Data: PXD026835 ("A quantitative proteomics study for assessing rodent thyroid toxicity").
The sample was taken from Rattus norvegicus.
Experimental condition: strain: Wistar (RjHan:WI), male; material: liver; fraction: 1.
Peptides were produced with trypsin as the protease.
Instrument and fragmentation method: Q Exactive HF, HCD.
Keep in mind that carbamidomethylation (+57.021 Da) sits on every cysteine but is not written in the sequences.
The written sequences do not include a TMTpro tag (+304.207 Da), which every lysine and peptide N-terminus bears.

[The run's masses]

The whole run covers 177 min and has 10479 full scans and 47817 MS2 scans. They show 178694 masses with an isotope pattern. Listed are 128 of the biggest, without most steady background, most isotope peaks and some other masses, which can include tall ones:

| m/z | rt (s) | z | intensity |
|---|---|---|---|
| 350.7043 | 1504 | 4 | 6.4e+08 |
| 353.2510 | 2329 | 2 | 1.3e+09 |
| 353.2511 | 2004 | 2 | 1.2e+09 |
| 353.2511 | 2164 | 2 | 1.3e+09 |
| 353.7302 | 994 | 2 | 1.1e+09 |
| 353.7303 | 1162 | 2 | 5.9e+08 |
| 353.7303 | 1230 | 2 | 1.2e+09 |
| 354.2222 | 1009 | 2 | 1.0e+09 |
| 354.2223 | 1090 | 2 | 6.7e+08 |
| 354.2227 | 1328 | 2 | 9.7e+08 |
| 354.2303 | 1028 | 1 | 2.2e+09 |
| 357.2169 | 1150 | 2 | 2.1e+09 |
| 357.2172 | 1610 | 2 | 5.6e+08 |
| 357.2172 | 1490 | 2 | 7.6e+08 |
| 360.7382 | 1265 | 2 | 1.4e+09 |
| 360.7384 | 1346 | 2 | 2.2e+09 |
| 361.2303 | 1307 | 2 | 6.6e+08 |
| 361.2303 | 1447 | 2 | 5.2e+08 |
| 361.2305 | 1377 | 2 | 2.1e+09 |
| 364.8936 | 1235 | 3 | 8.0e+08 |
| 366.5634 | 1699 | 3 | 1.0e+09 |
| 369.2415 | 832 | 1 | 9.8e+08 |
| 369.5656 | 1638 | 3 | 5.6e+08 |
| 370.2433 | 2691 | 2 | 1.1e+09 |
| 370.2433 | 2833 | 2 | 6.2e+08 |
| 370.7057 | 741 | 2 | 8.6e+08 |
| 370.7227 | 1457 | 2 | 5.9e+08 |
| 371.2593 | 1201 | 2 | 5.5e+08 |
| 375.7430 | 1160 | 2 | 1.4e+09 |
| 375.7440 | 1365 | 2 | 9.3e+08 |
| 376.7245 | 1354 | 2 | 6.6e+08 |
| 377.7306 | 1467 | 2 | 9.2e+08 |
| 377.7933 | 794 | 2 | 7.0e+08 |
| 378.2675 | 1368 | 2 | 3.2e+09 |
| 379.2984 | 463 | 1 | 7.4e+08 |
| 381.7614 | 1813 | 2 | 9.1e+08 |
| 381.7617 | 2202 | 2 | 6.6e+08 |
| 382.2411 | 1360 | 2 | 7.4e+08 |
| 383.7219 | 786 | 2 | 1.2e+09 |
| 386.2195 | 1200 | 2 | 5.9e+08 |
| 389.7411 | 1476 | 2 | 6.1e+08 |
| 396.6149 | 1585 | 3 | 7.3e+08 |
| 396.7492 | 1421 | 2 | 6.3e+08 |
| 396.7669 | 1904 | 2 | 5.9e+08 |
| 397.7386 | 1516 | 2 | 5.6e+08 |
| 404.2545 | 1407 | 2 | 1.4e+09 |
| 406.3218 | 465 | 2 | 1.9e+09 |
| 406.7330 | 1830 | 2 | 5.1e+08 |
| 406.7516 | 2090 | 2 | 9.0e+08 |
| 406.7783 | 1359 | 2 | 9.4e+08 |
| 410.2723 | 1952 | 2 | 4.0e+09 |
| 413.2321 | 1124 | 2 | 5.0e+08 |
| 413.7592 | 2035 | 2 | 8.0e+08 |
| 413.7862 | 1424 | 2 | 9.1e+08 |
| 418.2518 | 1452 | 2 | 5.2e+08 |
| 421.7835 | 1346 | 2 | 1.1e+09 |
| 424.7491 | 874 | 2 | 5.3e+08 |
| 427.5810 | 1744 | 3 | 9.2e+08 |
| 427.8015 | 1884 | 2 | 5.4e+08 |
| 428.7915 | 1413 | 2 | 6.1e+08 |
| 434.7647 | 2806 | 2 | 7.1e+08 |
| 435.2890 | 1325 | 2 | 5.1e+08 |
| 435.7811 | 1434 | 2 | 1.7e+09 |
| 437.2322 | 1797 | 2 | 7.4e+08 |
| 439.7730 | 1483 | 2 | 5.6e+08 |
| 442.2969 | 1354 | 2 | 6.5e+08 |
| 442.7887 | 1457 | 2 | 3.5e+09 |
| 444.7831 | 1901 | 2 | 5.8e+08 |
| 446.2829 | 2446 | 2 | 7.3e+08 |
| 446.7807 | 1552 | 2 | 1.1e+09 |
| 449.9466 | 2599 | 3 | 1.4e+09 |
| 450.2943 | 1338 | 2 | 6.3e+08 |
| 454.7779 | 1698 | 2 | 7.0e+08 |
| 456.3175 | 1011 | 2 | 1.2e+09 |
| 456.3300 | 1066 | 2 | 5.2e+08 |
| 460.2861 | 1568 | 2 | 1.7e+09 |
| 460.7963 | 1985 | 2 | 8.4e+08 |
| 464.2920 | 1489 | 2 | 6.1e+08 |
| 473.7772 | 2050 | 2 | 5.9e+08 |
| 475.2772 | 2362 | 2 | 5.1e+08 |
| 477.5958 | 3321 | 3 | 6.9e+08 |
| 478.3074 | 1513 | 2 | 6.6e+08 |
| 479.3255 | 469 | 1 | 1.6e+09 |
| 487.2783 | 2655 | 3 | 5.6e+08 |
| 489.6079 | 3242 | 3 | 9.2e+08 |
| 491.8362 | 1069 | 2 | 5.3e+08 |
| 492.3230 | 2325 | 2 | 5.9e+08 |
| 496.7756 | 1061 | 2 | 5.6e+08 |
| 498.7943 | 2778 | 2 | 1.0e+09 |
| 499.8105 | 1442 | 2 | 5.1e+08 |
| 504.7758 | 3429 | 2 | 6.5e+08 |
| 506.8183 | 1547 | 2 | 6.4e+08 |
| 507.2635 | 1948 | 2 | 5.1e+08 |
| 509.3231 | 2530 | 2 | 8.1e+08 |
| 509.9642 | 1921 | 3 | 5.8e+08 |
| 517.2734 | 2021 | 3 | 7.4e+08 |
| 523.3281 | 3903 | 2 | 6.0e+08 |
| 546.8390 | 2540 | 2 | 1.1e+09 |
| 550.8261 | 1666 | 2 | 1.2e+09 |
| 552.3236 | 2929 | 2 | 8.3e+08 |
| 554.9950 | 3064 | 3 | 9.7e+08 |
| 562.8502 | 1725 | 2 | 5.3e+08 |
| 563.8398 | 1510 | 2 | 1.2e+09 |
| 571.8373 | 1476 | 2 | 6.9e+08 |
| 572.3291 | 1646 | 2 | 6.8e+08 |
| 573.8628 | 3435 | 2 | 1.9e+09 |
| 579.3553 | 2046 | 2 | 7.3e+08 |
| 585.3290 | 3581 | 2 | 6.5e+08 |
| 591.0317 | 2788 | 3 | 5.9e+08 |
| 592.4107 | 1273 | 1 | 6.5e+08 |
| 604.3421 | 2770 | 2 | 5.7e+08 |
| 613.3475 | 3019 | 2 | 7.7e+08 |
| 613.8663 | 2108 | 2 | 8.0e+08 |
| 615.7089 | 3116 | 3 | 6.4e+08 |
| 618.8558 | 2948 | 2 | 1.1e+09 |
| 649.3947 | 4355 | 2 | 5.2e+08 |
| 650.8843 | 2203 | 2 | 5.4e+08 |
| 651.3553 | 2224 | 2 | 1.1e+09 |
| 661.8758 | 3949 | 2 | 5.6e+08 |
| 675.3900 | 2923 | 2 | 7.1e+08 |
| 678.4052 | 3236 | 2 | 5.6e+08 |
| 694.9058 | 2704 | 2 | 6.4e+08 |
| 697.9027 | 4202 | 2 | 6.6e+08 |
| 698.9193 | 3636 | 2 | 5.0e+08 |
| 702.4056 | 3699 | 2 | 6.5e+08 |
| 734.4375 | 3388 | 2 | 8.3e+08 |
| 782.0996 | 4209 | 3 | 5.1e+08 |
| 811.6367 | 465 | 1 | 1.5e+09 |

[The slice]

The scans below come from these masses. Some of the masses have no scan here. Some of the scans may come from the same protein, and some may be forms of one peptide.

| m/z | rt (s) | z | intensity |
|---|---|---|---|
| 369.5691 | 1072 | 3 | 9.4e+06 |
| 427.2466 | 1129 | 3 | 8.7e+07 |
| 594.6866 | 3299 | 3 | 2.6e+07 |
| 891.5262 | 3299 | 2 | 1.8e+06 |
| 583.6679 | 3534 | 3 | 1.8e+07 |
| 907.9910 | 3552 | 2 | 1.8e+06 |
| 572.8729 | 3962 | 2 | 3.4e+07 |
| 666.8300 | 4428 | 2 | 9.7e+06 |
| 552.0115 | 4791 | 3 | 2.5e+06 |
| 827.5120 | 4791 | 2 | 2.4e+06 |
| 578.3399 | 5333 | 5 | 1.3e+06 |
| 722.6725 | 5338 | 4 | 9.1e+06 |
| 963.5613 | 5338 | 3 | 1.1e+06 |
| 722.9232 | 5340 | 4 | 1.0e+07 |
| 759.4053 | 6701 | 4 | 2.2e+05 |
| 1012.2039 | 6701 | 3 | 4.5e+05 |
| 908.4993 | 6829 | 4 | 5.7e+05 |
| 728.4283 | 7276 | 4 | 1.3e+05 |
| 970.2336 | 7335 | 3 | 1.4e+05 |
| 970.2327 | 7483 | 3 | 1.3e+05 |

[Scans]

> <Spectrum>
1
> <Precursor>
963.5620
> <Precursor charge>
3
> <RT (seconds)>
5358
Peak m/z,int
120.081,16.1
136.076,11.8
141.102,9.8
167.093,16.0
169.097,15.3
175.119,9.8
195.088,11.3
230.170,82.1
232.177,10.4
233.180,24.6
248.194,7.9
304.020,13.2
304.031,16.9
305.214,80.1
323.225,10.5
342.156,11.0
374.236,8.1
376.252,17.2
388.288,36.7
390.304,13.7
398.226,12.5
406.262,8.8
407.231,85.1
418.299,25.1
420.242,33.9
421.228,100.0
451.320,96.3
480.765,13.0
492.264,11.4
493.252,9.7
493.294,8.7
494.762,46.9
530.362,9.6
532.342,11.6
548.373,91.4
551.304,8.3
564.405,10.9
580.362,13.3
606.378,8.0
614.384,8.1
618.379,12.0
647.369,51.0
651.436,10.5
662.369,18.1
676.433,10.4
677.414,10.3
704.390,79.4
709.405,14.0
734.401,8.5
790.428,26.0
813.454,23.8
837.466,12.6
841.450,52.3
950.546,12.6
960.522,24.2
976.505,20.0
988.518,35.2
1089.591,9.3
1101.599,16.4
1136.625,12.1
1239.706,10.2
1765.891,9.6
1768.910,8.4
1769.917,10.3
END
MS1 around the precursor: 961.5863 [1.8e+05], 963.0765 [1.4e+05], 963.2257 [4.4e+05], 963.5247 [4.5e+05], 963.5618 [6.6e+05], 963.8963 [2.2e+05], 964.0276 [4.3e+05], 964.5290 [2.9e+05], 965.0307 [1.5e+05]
Peak assignments: 120.081 -> imm. F | 136.076 -> imm. Y | 141.102 -> PA-CO internal | 167.093 -> GH-CO internal | 169.097 -> PA internal | 195.088 -> GH internal | 305.214 -> whole tag | 342.156 -> GHF internal | 390.304 -> a1 | 418.299 -> b1 | 421.228 -> b5++ | 451.320 -> y1 | 494.762 -> b6++ | 530.362 -> y2-H2O | 532.342 -> b2 | 548.373 -> y2 | 551.304 -> b7++ | 614.384 -> y5-NH3++ | 647.369 -> b3 | 704.390 -> b4 | 813.454 -> a5 | 841.450 -> b5 | 960.522 -> a6 | 988.518 -> b6 | 1101.599 -> b7
Candidate: LNDGHFIPALGFGTYKPK via the M+1 peak
Probability: 99%
Competing matches: none close
Source protein: Truncated form of 17beta-hydroxysteroid dehydrogenase (TBER1-S, Q2MHD8)

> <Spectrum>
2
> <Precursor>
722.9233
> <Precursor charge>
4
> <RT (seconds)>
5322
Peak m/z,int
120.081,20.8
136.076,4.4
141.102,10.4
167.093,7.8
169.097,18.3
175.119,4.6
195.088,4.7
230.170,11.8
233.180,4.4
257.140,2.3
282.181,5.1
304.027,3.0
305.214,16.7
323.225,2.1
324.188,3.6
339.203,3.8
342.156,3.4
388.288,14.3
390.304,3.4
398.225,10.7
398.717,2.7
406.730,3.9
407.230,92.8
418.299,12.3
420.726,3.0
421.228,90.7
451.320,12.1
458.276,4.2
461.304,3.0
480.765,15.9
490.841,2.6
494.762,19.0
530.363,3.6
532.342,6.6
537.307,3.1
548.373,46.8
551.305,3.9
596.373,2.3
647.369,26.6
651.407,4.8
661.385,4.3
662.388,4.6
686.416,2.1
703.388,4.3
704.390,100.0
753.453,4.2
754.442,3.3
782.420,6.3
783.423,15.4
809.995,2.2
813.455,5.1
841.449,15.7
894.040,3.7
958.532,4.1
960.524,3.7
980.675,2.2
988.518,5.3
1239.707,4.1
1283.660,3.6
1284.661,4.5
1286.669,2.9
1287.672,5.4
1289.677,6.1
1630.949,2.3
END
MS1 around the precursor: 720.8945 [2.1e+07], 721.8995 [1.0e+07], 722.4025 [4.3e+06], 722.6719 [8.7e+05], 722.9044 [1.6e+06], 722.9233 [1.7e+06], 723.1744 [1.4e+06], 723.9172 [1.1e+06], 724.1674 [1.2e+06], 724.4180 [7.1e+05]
Peak assignments: 120.081 -> imm. F | 136.076 -> imm. Y | 141.102 -> PA-CO internal | 167.093 -> GH-CO internal | 169.097 -> PA internal | 195.088 -> GH internal | 282.181 -> IPA internal | 305.214 -> whole tag | 339.203 -> PALG internal | 342.156 -> GHF internal | 390.304 -> a1 | 418.299 -> b1 | 421.228 -> b5++ | 451.320 -> y1 | 490.841 -> y3++ | 494.762 -> b6++ | 530.363 -> y2-H2O | 532.342 -> b2 | 548.373 -> y2 | 551.305 -> b7++ | 596.373 -> YK internal | 647.369 -> b3 | 651.407 -> y6++ | 704.390 -> b4 | 753.453 -> y8++ | 754.442 -> GTYK internal | 809.995 -> y9++ | 813.455 -> a5 | 841.449 -> b5 | 894.040 -> y11++ | 960.524 -> a6 | 980.675 -> y3 | 988.518 -> b6
Candidate: LNDGHFIPALGFGTYKPK via the M+1 peak
Probability: 99%
Competing matches: none close
Source protein: Truncated form of 17beta-hydroxysteroid dehydrogenase (TBER1-S, Q2MHD8)

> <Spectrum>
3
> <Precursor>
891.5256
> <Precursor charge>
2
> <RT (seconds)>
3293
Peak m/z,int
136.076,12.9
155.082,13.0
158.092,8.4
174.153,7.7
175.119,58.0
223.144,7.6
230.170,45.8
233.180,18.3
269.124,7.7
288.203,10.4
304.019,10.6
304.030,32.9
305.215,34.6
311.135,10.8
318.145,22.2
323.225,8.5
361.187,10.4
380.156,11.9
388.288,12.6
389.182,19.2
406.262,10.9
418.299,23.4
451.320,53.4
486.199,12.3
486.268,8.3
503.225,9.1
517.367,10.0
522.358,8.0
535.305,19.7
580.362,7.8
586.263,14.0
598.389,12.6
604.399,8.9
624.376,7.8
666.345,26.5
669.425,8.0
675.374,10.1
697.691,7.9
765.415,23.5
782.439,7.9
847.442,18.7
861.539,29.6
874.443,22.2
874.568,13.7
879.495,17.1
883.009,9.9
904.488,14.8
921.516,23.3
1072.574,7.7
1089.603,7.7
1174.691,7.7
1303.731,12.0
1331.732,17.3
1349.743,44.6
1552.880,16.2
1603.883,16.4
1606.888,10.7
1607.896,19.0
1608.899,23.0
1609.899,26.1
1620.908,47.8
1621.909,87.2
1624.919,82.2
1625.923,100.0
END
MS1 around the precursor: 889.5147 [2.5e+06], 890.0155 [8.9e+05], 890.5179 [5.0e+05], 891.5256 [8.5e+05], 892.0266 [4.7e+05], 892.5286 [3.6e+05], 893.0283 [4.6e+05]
Peak assignments: 305.215 -> whole tag | 406.262 -> b1 | 451.320 -> y1 | 535.305 -> b2 | 580.362 -> y2 | 624.376 -> y8++ | 666.345 -> b3 | 765.415 -> b4 | 861.539 -> y5 | 883.009 -> parent-NH3++ | 904.488 -> b5-NH3 | 921.516 -> b5 | 1072.574 -> b7-NH3 | 1089.603 -> b7 | 1303.731 -> a9 | 1331.732 -> b9
Candidate: TEMVRPALEK
Probability: 99%
Competing matches: none close
Source protein: Truncated form of 17beta-hydroxysteroid dehydrogenase (TBER1-S, Q2MHD8)

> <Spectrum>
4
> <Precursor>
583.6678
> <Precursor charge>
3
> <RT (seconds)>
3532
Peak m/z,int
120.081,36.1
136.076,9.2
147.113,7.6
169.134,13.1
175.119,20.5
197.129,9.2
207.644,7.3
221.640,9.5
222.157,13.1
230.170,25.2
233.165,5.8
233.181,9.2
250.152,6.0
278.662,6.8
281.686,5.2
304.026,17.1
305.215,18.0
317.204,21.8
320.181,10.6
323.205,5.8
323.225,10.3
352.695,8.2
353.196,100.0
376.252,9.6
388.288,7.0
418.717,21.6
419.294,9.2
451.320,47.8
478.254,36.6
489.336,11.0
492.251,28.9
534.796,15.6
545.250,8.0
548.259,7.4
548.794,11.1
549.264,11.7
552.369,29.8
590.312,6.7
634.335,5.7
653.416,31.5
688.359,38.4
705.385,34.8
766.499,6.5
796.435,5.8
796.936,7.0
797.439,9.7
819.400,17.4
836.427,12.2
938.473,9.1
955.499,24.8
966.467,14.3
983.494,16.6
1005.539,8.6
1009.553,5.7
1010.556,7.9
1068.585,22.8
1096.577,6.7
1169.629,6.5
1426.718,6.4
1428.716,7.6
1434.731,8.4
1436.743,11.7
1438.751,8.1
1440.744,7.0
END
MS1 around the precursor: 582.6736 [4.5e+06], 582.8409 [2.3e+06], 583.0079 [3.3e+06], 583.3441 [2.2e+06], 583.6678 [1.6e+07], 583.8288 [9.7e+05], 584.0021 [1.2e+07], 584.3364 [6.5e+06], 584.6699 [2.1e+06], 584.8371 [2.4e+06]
Peak assignments: 120.081 -> imm. F | 305.215 -> whole tag | 353.196 -> b3++ | 418.717 -> b4++ | 451.320 -> y1 | 492.251 -> b5++ | 548.794 -> b6++ | 552.369 -> y2 | 590.312 -> b7-H2O++ | 653.416 -> y3 | 688.359 -> b3-NH3 | 705.385 -> b3 | 766.499 -> y4 | 819.400 -> b4-NH3 | 836.427 -> b4 | 955.499 -> a5 | 966.467 -> b5-NH3 | 983.494 -> b5 | 1068.585 -> a6 | 1096.577 -> b6
Candidate: REDMFITTK
Probability: 99%
Competing matches: none close
Source protein: Truncated form of 17beta-hydroxysteroid dehydrogenase (TBER1-S, Q2MHD8)

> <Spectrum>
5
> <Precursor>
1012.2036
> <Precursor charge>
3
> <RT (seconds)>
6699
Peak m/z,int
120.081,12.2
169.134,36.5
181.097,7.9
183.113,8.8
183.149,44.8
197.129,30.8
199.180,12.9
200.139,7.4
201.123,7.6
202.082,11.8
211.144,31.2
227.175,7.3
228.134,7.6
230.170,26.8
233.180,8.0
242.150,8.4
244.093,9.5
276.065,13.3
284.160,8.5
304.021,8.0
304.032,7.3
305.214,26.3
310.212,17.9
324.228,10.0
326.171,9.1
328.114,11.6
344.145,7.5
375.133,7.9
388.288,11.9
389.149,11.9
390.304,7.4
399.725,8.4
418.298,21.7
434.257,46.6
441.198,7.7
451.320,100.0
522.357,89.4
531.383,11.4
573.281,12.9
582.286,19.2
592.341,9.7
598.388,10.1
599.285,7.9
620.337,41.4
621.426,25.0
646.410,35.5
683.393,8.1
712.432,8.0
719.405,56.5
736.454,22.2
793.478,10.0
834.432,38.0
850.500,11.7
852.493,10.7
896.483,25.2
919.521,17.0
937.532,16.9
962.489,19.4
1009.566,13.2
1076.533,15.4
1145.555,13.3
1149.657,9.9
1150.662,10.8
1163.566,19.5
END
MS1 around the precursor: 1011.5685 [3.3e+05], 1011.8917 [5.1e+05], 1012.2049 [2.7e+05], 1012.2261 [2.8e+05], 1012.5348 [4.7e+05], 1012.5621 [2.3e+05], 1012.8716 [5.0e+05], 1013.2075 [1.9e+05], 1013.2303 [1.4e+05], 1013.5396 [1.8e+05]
Peak assignments: 169.134 -> PV-CO internal | 183.149 -> PI-CO internal | 197.129 -> PV internal | 199.180 -> LL-CO internal | 202.082 -> NS internal | 211.144 -> PI internal | 227.175 -> LL internal | 244.093 -> DQ internal | 276.065 -> CD internal | 284.160 -> SPV internal | 305.214 -> whole tag | 310.212 -> PVL internal | 324.228 -> PIL internal | 326.171 -> DPI internal | 328.114 -> DDP internal | 344.145 -> LDD internal | 375.133 -> CDV internal | 389.149 -> LCD internal | 434.257 -> b1 | 441.198 -> LDDP internal | 451.320 -> y1 | 522.357 -> y2 | 592.341 -> a2 | 599.285 -> PILCD internal | 620.337 -> b2 | 621.426 -> y3 | 719.405 -> b3 | 736.454 -> y4 | 834.432 -> b4 | 896.483 -> y5 | 962.489 -> b5 | 1009.566 -> y6 | 1076.533 -> b6 | 1145.555 -> b7-H2O | 1163.566 -> b7
Candidate: EWVDQNSPVLLDDPILCDVAK
Probability: 99%
Competing matches: none close
Source protein: Truncated form of 17beta-hydroxysteroid dehydrogenase (TBER1-S, Q2MHD8)

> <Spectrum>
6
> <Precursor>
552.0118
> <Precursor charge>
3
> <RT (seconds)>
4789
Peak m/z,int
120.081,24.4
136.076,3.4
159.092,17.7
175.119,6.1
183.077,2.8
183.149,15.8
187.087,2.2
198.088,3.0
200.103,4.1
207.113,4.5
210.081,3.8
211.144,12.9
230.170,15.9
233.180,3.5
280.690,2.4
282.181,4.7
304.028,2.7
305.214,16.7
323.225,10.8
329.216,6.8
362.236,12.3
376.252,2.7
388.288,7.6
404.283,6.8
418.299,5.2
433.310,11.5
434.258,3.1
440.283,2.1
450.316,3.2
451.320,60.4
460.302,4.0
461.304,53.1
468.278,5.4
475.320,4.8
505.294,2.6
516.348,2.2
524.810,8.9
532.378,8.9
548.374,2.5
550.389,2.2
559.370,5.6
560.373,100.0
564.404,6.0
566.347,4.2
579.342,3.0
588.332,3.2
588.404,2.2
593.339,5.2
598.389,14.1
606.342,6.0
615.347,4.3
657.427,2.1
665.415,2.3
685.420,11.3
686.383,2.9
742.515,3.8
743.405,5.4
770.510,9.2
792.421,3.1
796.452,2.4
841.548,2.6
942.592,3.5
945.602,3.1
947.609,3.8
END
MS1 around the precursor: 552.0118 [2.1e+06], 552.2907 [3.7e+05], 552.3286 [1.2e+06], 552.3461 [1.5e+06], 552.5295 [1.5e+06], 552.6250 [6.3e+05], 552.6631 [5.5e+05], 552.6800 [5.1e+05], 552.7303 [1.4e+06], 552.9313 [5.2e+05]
Peak assignments: 120.081 -> imm. F | 183.149 -> PL-CO internal | 200.103 -> AQ internal | 211.144 -> PL internal | 282.181 -> PLA internal | 305.214 -> whole tag | 362.236 -> b1 | 433.310 -> a2 | 451.320 -> y1 | 461.304 -> b2 | 532.378 -> a3 | 560.373 -> b3 | 598.389 -> y2 | 657.427 -> b4 | 685.420 -> y3 | 742.515 -> a5 | 770.510 -> b5 | 796.452 -> y4-NH3 | 841.548 -> b6
Candidate: GVVPLAQSFK
Probability: 99%
Competing matches: none close
Source protein: Truncated form of 17beta-hydroxysteroid dehydrogenase (TBER1-S, Q2MHD8)

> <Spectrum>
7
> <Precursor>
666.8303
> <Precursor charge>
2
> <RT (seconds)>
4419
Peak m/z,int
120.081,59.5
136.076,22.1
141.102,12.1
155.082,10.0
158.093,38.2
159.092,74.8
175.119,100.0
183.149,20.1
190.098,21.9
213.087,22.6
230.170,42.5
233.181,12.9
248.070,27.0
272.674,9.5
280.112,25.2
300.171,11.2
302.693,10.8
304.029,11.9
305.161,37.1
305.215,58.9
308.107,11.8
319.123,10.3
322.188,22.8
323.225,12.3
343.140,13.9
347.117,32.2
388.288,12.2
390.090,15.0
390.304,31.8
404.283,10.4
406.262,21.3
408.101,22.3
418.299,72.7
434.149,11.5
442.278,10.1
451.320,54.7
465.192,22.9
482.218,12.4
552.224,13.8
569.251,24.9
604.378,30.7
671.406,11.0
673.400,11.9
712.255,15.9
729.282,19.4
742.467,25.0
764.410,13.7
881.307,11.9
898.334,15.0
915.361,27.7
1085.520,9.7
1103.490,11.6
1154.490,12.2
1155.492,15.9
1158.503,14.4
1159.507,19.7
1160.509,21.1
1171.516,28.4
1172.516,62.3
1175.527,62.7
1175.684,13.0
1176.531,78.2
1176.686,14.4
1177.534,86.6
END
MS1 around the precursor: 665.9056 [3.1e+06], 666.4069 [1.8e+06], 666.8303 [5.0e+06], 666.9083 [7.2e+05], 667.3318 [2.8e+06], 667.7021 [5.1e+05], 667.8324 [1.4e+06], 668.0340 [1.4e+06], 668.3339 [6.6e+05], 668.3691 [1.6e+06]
Peak assignments: 120.081 -> imm. F | 158.093 -> y1-NH3 | 159.092 -> imm. W | 175.119 -> y1 | 305.161 -> y2-NH3 | 305.215 -> whole tag | 322.188 -> y2 | 390.090 -> CSC-H2O internal | 390.304 -> a1 | 408.101 -> CSC internal | 418.299 -> b1 | 434.149 -> WCS internal | 465.192 -> y3-NH3 | 482.218 -> y3 | 552.224 -> y4-NH3 | 569.251 -> y4 | 604.378 -> b2 | 712.255 -> y5-NH3 | 729.282 -> y5 | 764.410 -> b3 | 898.334 -> y6-NH3 | 915.361 -> y6
Candidate: LWCSCFR
Probability: 99%
Competing matches: none close
Source protein: Truncated form of 17beta-hydroxysteroid dehydrogenase (TBER1-S, Q2MHD8)

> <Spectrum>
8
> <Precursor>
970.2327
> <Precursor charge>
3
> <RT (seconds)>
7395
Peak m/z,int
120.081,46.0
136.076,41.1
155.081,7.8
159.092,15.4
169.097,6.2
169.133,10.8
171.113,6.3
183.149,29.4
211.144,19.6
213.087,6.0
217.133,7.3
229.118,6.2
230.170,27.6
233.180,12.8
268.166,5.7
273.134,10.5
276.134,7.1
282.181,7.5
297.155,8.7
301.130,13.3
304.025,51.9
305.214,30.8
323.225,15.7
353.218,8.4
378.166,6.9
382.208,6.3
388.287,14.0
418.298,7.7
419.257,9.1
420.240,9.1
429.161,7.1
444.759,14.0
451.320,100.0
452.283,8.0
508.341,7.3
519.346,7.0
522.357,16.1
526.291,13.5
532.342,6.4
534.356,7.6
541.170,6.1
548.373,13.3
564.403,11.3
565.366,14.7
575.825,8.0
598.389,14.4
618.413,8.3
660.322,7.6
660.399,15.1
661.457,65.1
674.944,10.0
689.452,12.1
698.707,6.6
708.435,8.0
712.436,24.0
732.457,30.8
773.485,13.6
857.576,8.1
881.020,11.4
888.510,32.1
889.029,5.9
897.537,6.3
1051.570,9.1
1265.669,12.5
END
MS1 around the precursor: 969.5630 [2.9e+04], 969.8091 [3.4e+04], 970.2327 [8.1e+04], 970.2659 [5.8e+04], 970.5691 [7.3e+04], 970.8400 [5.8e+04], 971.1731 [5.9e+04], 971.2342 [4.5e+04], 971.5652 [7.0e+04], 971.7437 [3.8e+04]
Peak assignments: 120.081 -> imm. F | 136.076 -> imm. Y | 305.214 -> whole tag | 378.166 -> DYV internal | 419.257 -> b1 | 451.320 -> y1 | 532.342 -> b2 | 564.403 -> y2 | 660.399 -> b3 | 661.457 -> y3 | 773.485 -> b4 | 857.576 -> y5 | 888.510 -> b5 | 1051.570 -> b6 | 1265.669 -> b8
Candidate: NLQLDYVDLFLIHYPVPIK
Probability: 99%
Competing matches: none close
Source protein: Truncated form of 17beta-hydroxysteroid dehydrogenase (TBER1-S, Q2MHD8)

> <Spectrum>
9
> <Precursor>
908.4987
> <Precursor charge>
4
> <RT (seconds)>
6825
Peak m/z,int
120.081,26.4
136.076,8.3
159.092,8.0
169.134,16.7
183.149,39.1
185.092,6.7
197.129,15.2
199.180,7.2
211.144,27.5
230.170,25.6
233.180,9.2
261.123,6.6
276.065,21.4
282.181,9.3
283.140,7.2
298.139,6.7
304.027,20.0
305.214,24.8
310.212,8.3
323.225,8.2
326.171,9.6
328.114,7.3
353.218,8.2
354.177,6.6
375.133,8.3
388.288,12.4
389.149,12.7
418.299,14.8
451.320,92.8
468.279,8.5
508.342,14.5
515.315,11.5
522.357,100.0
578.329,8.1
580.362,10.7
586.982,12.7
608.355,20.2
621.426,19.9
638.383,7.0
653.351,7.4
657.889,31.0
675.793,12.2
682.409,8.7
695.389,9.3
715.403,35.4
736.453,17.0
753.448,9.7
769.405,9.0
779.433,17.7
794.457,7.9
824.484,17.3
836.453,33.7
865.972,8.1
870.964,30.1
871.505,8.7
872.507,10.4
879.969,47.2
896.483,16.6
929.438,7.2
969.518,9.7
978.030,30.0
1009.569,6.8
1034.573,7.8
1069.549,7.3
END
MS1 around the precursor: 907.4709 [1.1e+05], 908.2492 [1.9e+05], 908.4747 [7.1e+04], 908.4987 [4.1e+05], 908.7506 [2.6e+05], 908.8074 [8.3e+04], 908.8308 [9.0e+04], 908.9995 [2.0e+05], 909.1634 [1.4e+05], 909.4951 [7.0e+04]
Peak assignments: 136.076 -> imm. Y | 159.092 -> imm. W | 169.134 -> PV-CO internal | 183.149 -> PI-CO internal | 185.092 -> SP internal | 197.129 -> PV internal | 211.144 -> PI internal | 276.065 -> CD internal | 305.214 -> whole tag | 310.212 -> PVL internal | 326.171 -> DPI internal | 328.114 -> DDP internal | 375.133 -> CDV internal | 389.149 -> LCD internal | 451.320 -> y1 | 468.279 -> b1 | 515.315 -> b3++ | 522.357 -> y2 | 608.355 -> b4++ | 621.426 -> y3 | 653.351 -> PVLLDD internal | 657.889 -> b5++ | 715.403 -> b6++ | 736.453 -> y4 | 779.433 -> b7++ | 836.453 -> b8++ | 870.964 -> b9-H2O++ | 879.969 -> b9++ | 896.483 -> y5 | 969.518 -> b11-NH3++ | 978.030 -> b11++ | 1009.569 -> y6 | 1034.573 -> b12++
Candidate: YKEWVDQNSPVLLDDPILCDVAK via the M+1 peak
Probability: 99%
Competing matches: none close
Source protein: Truncated form of 17beta-hydroxysteroid dehydrogenase (TBER1-S, Q2MHD8)

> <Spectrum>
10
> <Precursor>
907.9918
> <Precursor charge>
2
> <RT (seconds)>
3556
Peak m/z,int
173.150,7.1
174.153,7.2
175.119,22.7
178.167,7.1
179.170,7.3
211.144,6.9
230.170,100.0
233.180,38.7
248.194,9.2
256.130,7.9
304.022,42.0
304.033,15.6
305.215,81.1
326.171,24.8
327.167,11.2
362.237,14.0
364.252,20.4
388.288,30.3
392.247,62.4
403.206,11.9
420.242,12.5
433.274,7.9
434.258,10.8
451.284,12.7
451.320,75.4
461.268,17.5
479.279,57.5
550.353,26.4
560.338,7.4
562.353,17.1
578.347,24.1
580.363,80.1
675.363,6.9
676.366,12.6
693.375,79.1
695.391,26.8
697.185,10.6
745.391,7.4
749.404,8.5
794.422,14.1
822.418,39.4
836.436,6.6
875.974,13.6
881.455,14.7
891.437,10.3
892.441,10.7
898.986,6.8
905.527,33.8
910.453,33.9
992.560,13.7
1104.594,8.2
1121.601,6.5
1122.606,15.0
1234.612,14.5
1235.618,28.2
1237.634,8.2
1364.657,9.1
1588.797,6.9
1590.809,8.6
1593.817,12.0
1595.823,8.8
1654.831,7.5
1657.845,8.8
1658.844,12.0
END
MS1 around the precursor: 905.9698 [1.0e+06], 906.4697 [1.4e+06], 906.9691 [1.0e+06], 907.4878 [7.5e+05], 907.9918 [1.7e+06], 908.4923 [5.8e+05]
Peak assignments: 211.144 -> PL internal | 305.215 -> whole tag | 326.171 -> PLD internal | 364.252 -> a1 | 392.247 -> b1 | 451.284 -> a2 | 451.320 -> y1 | 461.268 -> b2-H2O | 479.279 -> b2 | 550.353 -> a3 | 560.338 -> b3-H2O | 562.353 -> y2-H2O | 578.347 -> b3 | 580.363 -> y2 | 675.363 -> b4-H2O | 676.366 -> b4-H2O M+1 | 693.375 -> b4 | 695.391 -> y3 | 794.422 -> a5 | 822.418 -> b5 | 891.437 -> b6-H2O | 892.441 -> b6-H2O M+1 | 905.527 -> y5 | 992.560 -> y6 | 1121.601 -> y7 | 1122.606 -> y7 M+1 | 1234.612 -> b9 | 1235.618 -> b9 M+1
Candidate: SSVDESPLDEK via the M+1 peak
Probability: 99%
Competing matches: none close
Source protein: Truncated form of 17beta-hydroxysteroid dehydrogenase (TBER1-S, Q2MHD8)

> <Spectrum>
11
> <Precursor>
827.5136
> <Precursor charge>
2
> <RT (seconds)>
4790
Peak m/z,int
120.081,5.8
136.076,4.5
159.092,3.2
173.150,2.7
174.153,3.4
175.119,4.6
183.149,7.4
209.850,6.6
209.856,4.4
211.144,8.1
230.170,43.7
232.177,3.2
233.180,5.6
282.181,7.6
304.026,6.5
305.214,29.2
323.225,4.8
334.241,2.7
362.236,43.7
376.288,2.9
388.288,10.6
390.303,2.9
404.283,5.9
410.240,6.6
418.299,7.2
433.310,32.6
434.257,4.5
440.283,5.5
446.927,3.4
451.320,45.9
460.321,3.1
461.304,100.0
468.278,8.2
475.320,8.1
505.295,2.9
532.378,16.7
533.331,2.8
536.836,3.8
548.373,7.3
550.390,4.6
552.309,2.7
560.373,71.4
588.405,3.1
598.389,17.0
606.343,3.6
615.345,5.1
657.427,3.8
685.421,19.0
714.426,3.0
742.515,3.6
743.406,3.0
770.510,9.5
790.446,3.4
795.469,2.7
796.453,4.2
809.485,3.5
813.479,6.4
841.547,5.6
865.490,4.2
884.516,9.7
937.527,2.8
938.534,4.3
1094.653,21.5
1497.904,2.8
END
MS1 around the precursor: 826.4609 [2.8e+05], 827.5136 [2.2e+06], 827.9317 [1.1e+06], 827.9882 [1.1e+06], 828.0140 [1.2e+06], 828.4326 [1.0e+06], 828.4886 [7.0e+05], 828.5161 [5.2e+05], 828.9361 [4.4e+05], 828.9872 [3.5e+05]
Same neutral mass as scan 6, at another charge and at about the same time. Shared peaks include that scan's b2, b3, b4, b5, b6, y1, y2 and y3.
Peak assignments: 120.081 -> imm. F | 183.149 -> PL-CO internal | 211.144 -> PL internal | 282.181 -> PLA internal | 305.214 -> whole tag | 334.241 -> a1 | 362.236 -> b1 | 410.240 -> PLAQ internal | 433.310 -> a2 | 451.320 -> y1 | 461.304 -> b2 | 532.378 -> a3 | 560.373 -> b3 | 598.389 -> y2 | 657.427 -> b4 | 685.421 -> y3 | 742.515 -> a5 | 770.510 -> b5 | 795.469 -> y4-H2O | 796.453 -> y4-NH3 | 813.479 -> y4 | 841.547 -> b6 | 884.516 -> y5 | 1094.653 -> y7
Candidate: GVVPLAQSFK
Probability: 99%
Competing matches: none close
Source protein: Truncated form of 17beta-hydroxysteroid dehydrogenase (TBER1-S, Q2MHD8)

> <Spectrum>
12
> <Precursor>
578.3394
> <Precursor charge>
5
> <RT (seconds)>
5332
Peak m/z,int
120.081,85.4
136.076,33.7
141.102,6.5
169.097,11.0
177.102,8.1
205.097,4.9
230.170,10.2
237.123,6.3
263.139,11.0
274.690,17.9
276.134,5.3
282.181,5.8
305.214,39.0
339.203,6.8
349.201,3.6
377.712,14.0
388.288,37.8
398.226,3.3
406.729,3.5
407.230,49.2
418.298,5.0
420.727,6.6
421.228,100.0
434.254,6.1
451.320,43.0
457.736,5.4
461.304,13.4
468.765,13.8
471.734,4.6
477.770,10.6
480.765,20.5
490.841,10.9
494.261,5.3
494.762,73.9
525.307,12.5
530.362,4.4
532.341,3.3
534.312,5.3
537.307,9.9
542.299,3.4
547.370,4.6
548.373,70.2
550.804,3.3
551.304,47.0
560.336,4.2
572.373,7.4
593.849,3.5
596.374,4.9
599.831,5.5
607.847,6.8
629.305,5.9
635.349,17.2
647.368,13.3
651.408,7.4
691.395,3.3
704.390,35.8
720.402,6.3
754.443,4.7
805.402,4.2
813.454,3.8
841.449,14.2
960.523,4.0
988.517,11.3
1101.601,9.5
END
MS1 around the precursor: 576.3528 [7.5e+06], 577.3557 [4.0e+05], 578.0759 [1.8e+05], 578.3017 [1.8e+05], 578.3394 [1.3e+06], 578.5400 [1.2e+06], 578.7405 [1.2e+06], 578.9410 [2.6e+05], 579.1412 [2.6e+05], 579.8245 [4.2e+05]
Peak assignments: 120.081 -> imm. F | 136.076 -> imm. Y | 141.102 -> PA-CO internal | 169.097 -> PA internal | 177.102 -> GF-CO internal | 205.097 -> GF internal | 274.690 -> y2++ | 282.181 -> IPA internal | 305.214 -> whole tag | 339.203 -> PALG internal | 418.298 -> b1 | 421.228 -> b5++ | 451.320 -> y1 | 490.841 -> y3++ | 494.762 -> b6++ | 530.362 -> y2-H2O | 532.341 -> b2 | 542.299 -> b7-H2O++ | 548.373 -> y2 | 551.304 -> b7++ | 572.373 -> y4++ | 596.374 -> YK internal | 599.831 -> b8++ | 635.349 -> b9++ | 647.368 -> b3 | 651.408 -> y6++ | 704.390 -> b4 | 720.402 -> b11++ | 754.443 -> GTYK internal | 813.454 -> a5 | 841.449 -> b5 | 960.523 -> a6 | 988.517 -> b6 | 1101.601 -> b7
Candidate: LNDGHFIPALGFGTYKPK
Probability: 99%
Competing matches: none close
Source protein: Truncated form of 17beta-hydroxysteroid dehydrogenase (TBER1-S, Q2MHD8)

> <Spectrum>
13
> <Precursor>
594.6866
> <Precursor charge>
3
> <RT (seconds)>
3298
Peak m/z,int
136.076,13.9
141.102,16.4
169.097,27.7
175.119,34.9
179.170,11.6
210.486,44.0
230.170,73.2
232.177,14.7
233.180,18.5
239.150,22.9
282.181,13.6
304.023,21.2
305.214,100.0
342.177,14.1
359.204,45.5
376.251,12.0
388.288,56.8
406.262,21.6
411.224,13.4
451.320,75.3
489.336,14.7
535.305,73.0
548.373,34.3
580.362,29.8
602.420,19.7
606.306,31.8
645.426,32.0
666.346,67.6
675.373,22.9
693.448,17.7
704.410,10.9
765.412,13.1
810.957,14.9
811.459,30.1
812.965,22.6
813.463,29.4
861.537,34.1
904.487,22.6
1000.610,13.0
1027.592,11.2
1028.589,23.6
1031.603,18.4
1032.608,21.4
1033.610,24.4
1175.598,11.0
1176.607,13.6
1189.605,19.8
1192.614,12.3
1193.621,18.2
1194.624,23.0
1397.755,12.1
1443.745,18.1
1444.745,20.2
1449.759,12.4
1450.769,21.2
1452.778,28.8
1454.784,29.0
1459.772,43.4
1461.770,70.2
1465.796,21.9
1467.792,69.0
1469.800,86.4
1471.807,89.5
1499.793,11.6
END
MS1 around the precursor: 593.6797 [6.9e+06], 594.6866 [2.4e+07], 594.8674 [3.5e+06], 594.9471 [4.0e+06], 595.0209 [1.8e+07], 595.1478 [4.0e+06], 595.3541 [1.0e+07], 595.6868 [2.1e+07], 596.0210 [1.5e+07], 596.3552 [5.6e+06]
Same neutral mass as scan 3, in a different charge state and at about the same time. The peaks in common include that scan's b1, b2, b3, b4, y1, y2 and y5.
Peak assignments: 305.214 -> whole tag | 406.262 -> b1 | 451.320 -> y1 | 535.305 -> b2 | 580.362 -> y2 | 666.346 -> b3 | 693.448 -> y3 | 765.412 -> b4 | 861.537 -> y5 | 904.487 -> b5-NH3 | 1000.610 -> y6-NH3
Candidate: TEMVRPALEK
Probability: 99%
Competing matches: none close
Source protein: Truncated form of 17beta-hydroxysteroid dehydrogenase (TBER1-S, Q2MHD8)

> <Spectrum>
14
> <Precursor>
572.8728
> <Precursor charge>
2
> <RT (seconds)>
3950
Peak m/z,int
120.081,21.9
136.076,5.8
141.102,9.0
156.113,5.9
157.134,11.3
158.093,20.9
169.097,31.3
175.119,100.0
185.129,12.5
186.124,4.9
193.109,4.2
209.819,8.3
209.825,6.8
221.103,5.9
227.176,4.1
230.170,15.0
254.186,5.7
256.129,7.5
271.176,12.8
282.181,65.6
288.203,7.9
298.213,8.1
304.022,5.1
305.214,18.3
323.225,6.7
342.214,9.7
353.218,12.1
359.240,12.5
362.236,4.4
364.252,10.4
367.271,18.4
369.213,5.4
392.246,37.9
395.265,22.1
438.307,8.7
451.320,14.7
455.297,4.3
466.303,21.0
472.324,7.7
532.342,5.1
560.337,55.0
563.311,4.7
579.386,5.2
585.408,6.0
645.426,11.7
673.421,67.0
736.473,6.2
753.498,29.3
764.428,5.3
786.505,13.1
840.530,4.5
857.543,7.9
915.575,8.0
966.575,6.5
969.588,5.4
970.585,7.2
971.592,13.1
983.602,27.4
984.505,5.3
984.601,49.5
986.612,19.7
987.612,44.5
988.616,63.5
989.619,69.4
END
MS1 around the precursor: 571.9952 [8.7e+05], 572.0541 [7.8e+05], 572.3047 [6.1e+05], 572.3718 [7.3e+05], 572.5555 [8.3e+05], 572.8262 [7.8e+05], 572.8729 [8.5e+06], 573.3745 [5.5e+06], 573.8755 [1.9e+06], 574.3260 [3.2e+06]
Peak assignments: 158.093 -> y1-NH3 | 175.119 -> y1 | 271.176 -> y2-NH3 | 282.181 -> PAL internal | 288.203 -> y2 | 298.213 -> ALI internal | 305.214 -> whole tag | 342.214 -> y3-NH3 | 359.240 -> y3 | 364.252 -> a1 | 392.246 -> b1 | 395.265 -> PALI internal | 455.297 -> y4-NH3 | 466.303 -> PALIA internal | 472.324 -> y4 | 532.342 -> a3 | 560.337 -> b3 | 579.386 -> PALIAL internal | 585.408 -> y5 | 645.426 -> a4 | 673.421 -> b4 | 736.473 -> y7-NH3 | 753.498 -> y7 | 786.505 -> b5 | 857.543 -> b6
Candidate: SPALIALR
Probability: 99%
Competing matches: none close
Source protein: Truncated form of 17beta-hydroxysteroid dehydrogenase (TBER1-S, Q2MHD8)

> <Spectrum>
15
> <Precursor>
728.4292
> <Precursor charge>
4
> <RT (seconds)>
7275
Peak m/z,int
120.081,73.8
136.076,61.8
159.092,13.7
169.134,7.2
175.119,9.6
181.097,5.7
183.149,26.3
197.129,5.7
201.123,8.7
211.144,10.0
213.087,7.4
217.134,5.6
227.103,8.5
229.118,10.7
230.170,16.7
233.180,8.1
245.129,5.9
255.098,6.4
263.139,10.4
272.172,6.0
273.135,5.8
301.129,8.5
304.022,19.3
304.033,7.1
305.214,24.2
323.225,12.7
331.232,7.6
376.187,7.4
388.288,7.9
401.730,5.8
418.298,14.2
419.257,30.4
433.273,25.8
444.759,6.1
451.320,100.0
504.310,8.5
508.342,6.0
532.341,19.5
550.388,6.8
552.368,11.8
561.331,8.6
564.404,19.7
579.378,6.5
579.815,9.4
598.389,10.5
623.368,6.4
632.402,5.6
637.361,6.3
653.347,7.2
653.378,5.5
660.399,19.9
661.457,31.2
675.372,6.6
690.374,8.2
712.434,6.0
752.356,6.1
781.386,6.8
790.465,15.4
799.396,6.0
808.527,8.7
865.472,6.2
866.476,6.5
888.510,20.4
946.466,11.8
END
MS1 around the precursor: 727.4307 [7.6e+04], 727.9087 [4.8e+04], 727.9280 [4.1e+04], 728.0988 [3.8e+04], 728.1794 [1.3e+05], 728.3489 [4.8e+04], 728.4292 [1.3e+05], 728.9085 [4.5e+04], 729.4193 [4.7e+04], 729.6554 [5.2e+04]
Peak assignments: 120.081 -> imm. F | 136.076 -> imm. Y | 169.134 -> PV-CO internal | 183.149 -> PI-CO internal | 197.129 -> PV internal | 201.123 -> LD-CO internal | 211.144 -> PI internal | 229.118 -> LD internal | 263.139 -> YV internal | 273.135 -> HY-CO internal | 301.129 -> HY internal | 305.214 -> whole tag | 331.232 -> y3++ | 376.187 -> DLF internal | 419.257 -> b1 | 451.320 -> y1 | 532.341 -> b2 | 564.404 -> y2 | 623.368 -> y18++++ | 632.402 -> a3 | 660.399 -> b3 | 661.457 -> y3 | 888.510 -> b5
Candidate: NLQLDYVDLFLIHYPVPIK via the M+2 peak
Probability: 90%
Competing matches: none close
Source protein: Truncated form of 17beta-hydroxysteroid dehydrogenase (TBER1-S, Q2MHD8)

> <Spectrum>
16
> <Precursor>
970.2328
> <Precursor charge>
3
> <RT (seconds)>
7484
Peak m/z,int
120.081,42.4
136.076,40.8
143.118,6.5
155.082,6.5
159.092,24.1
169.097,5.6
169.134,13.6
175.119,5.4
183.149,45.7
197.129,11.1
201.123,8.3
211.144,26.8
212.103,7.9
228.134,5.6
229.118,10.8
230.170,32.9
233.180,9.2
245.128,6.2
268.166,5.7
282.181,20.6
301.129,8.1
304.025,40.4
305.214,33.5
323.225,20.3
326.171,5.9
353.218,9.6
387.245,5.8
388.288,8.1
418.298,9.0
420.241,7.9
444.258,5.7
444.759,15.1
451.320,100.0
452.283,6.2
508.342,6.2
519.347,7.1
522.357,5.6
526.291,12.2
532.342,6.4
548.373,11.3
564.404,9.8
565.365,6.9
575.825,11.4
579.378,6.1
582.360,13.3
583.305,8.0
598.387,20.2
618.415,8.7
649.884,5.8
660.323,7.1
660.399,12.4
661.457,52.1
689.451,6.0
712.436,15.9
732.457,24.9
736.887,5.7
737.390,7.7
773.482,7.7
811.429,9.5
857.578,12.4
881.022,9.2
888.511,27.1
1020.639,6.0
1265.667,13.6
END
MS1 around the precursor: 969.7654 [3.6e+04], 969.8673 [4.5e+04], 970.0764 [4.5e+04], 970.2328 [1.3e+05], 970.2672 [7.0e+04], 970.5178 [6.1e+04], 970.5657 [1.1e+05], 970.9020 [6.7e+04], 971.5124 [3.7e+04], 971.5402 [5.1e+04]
The same precursor as scan 8. The peaks in common include that scan's b3, b4, b5, b8, y1, y2, y3 and y5.
Peak assignments: 120.081 -> imm. F | 136.076 -> imm. Y | 305.214 -> whole tag | 451.320 -> y1 | 532.342 -> b2 | 564.404 -> y2 | 660.399 -> b3 | 661.457 -> y3 | 773.482 -> b4 | 857.578 -> y5 | 888.511 -> b5 | 1020.639 -> y6 | 1265.667 -> b8
Candidate: NLQLDYVDLFLIHYPVPIK
Probability: 98%
Competing matches: none close
Source protein: Truncated form of 17beta-hydroxysteroid dehydrogenase (TBER1-S, Q2MHD8)

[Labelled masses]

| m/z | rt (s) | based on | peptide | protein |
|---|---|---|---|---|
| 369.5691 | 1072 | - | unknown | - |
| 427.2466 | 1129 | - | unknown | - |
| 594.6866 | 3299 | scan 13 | TEMVRPALEK | TBER1-S |
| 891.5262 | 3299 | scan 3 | TEMVRPALEK | TBER1-S |
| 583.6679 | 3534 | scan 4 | REDMFITTK | TBER1-S |
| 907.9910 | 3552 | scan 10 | SSVDESPLDEK via the M+1 peak | TBER1-S |
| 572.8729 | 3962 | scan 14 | SPALIALR | TBER1-S |
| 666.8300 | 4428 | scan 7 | LWCSCFR | TBER1-S |
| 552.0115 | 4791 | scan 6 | GVVPLAQSFK | TBER1-S |
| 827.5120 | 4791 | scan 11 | GVVPLAQSFK | TBER1-S |
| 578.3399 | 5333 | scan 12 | LNDGHFIPALGFGTYKPK | TBER1-S |
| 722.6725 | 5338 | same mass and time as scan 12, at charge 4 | LNDGHFIPALGFGTYKPK | TBER1-S |
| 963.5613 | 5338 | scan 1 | LNDGHFIPALGFGTYKPK via the M+1 peak | TBER1-S |
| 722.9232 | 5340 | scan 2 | LNDGHFIPALGFGTYKPK via the M+1 peak | TBER1-S |
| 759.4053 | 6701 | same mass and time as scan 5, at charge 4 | EWVDQNSPVLLDDPILCDVAK | TBER1-S |
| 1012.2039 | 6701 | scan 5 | EWVDQNSPVLLDDPILCDVAK | TBER1-S |
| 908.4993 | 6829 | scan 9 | YKEWVDQNSPVLLDDPILCDVAK via the M+1 peak | TBER1-S |
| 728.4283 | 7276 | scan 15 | NLQLDYVDLFLIHYPVPIK via the M+2 peak | TBER1-S |
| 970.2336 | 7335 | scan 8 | NLQLDYVDLFLIHYPVPIK | TBER1-S |
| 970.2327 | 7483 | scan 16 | NLQLDYVDLFLIHYPVPIK | TBER1-S |

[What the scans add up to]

- Scans 1, 2, 3, 4, 5, 6, 7, 8, 9, 10, 11, 12, 13, 14, 15 and 16: 10 peptides of Truncated form of 17beta-hydroxysteroid dehydrogenase (TBER1-S, Q2MHD8). These scans cover residues 10-27, 76-101, 105-134, 224-246, 251-258 and 264-273 of its 303 residues.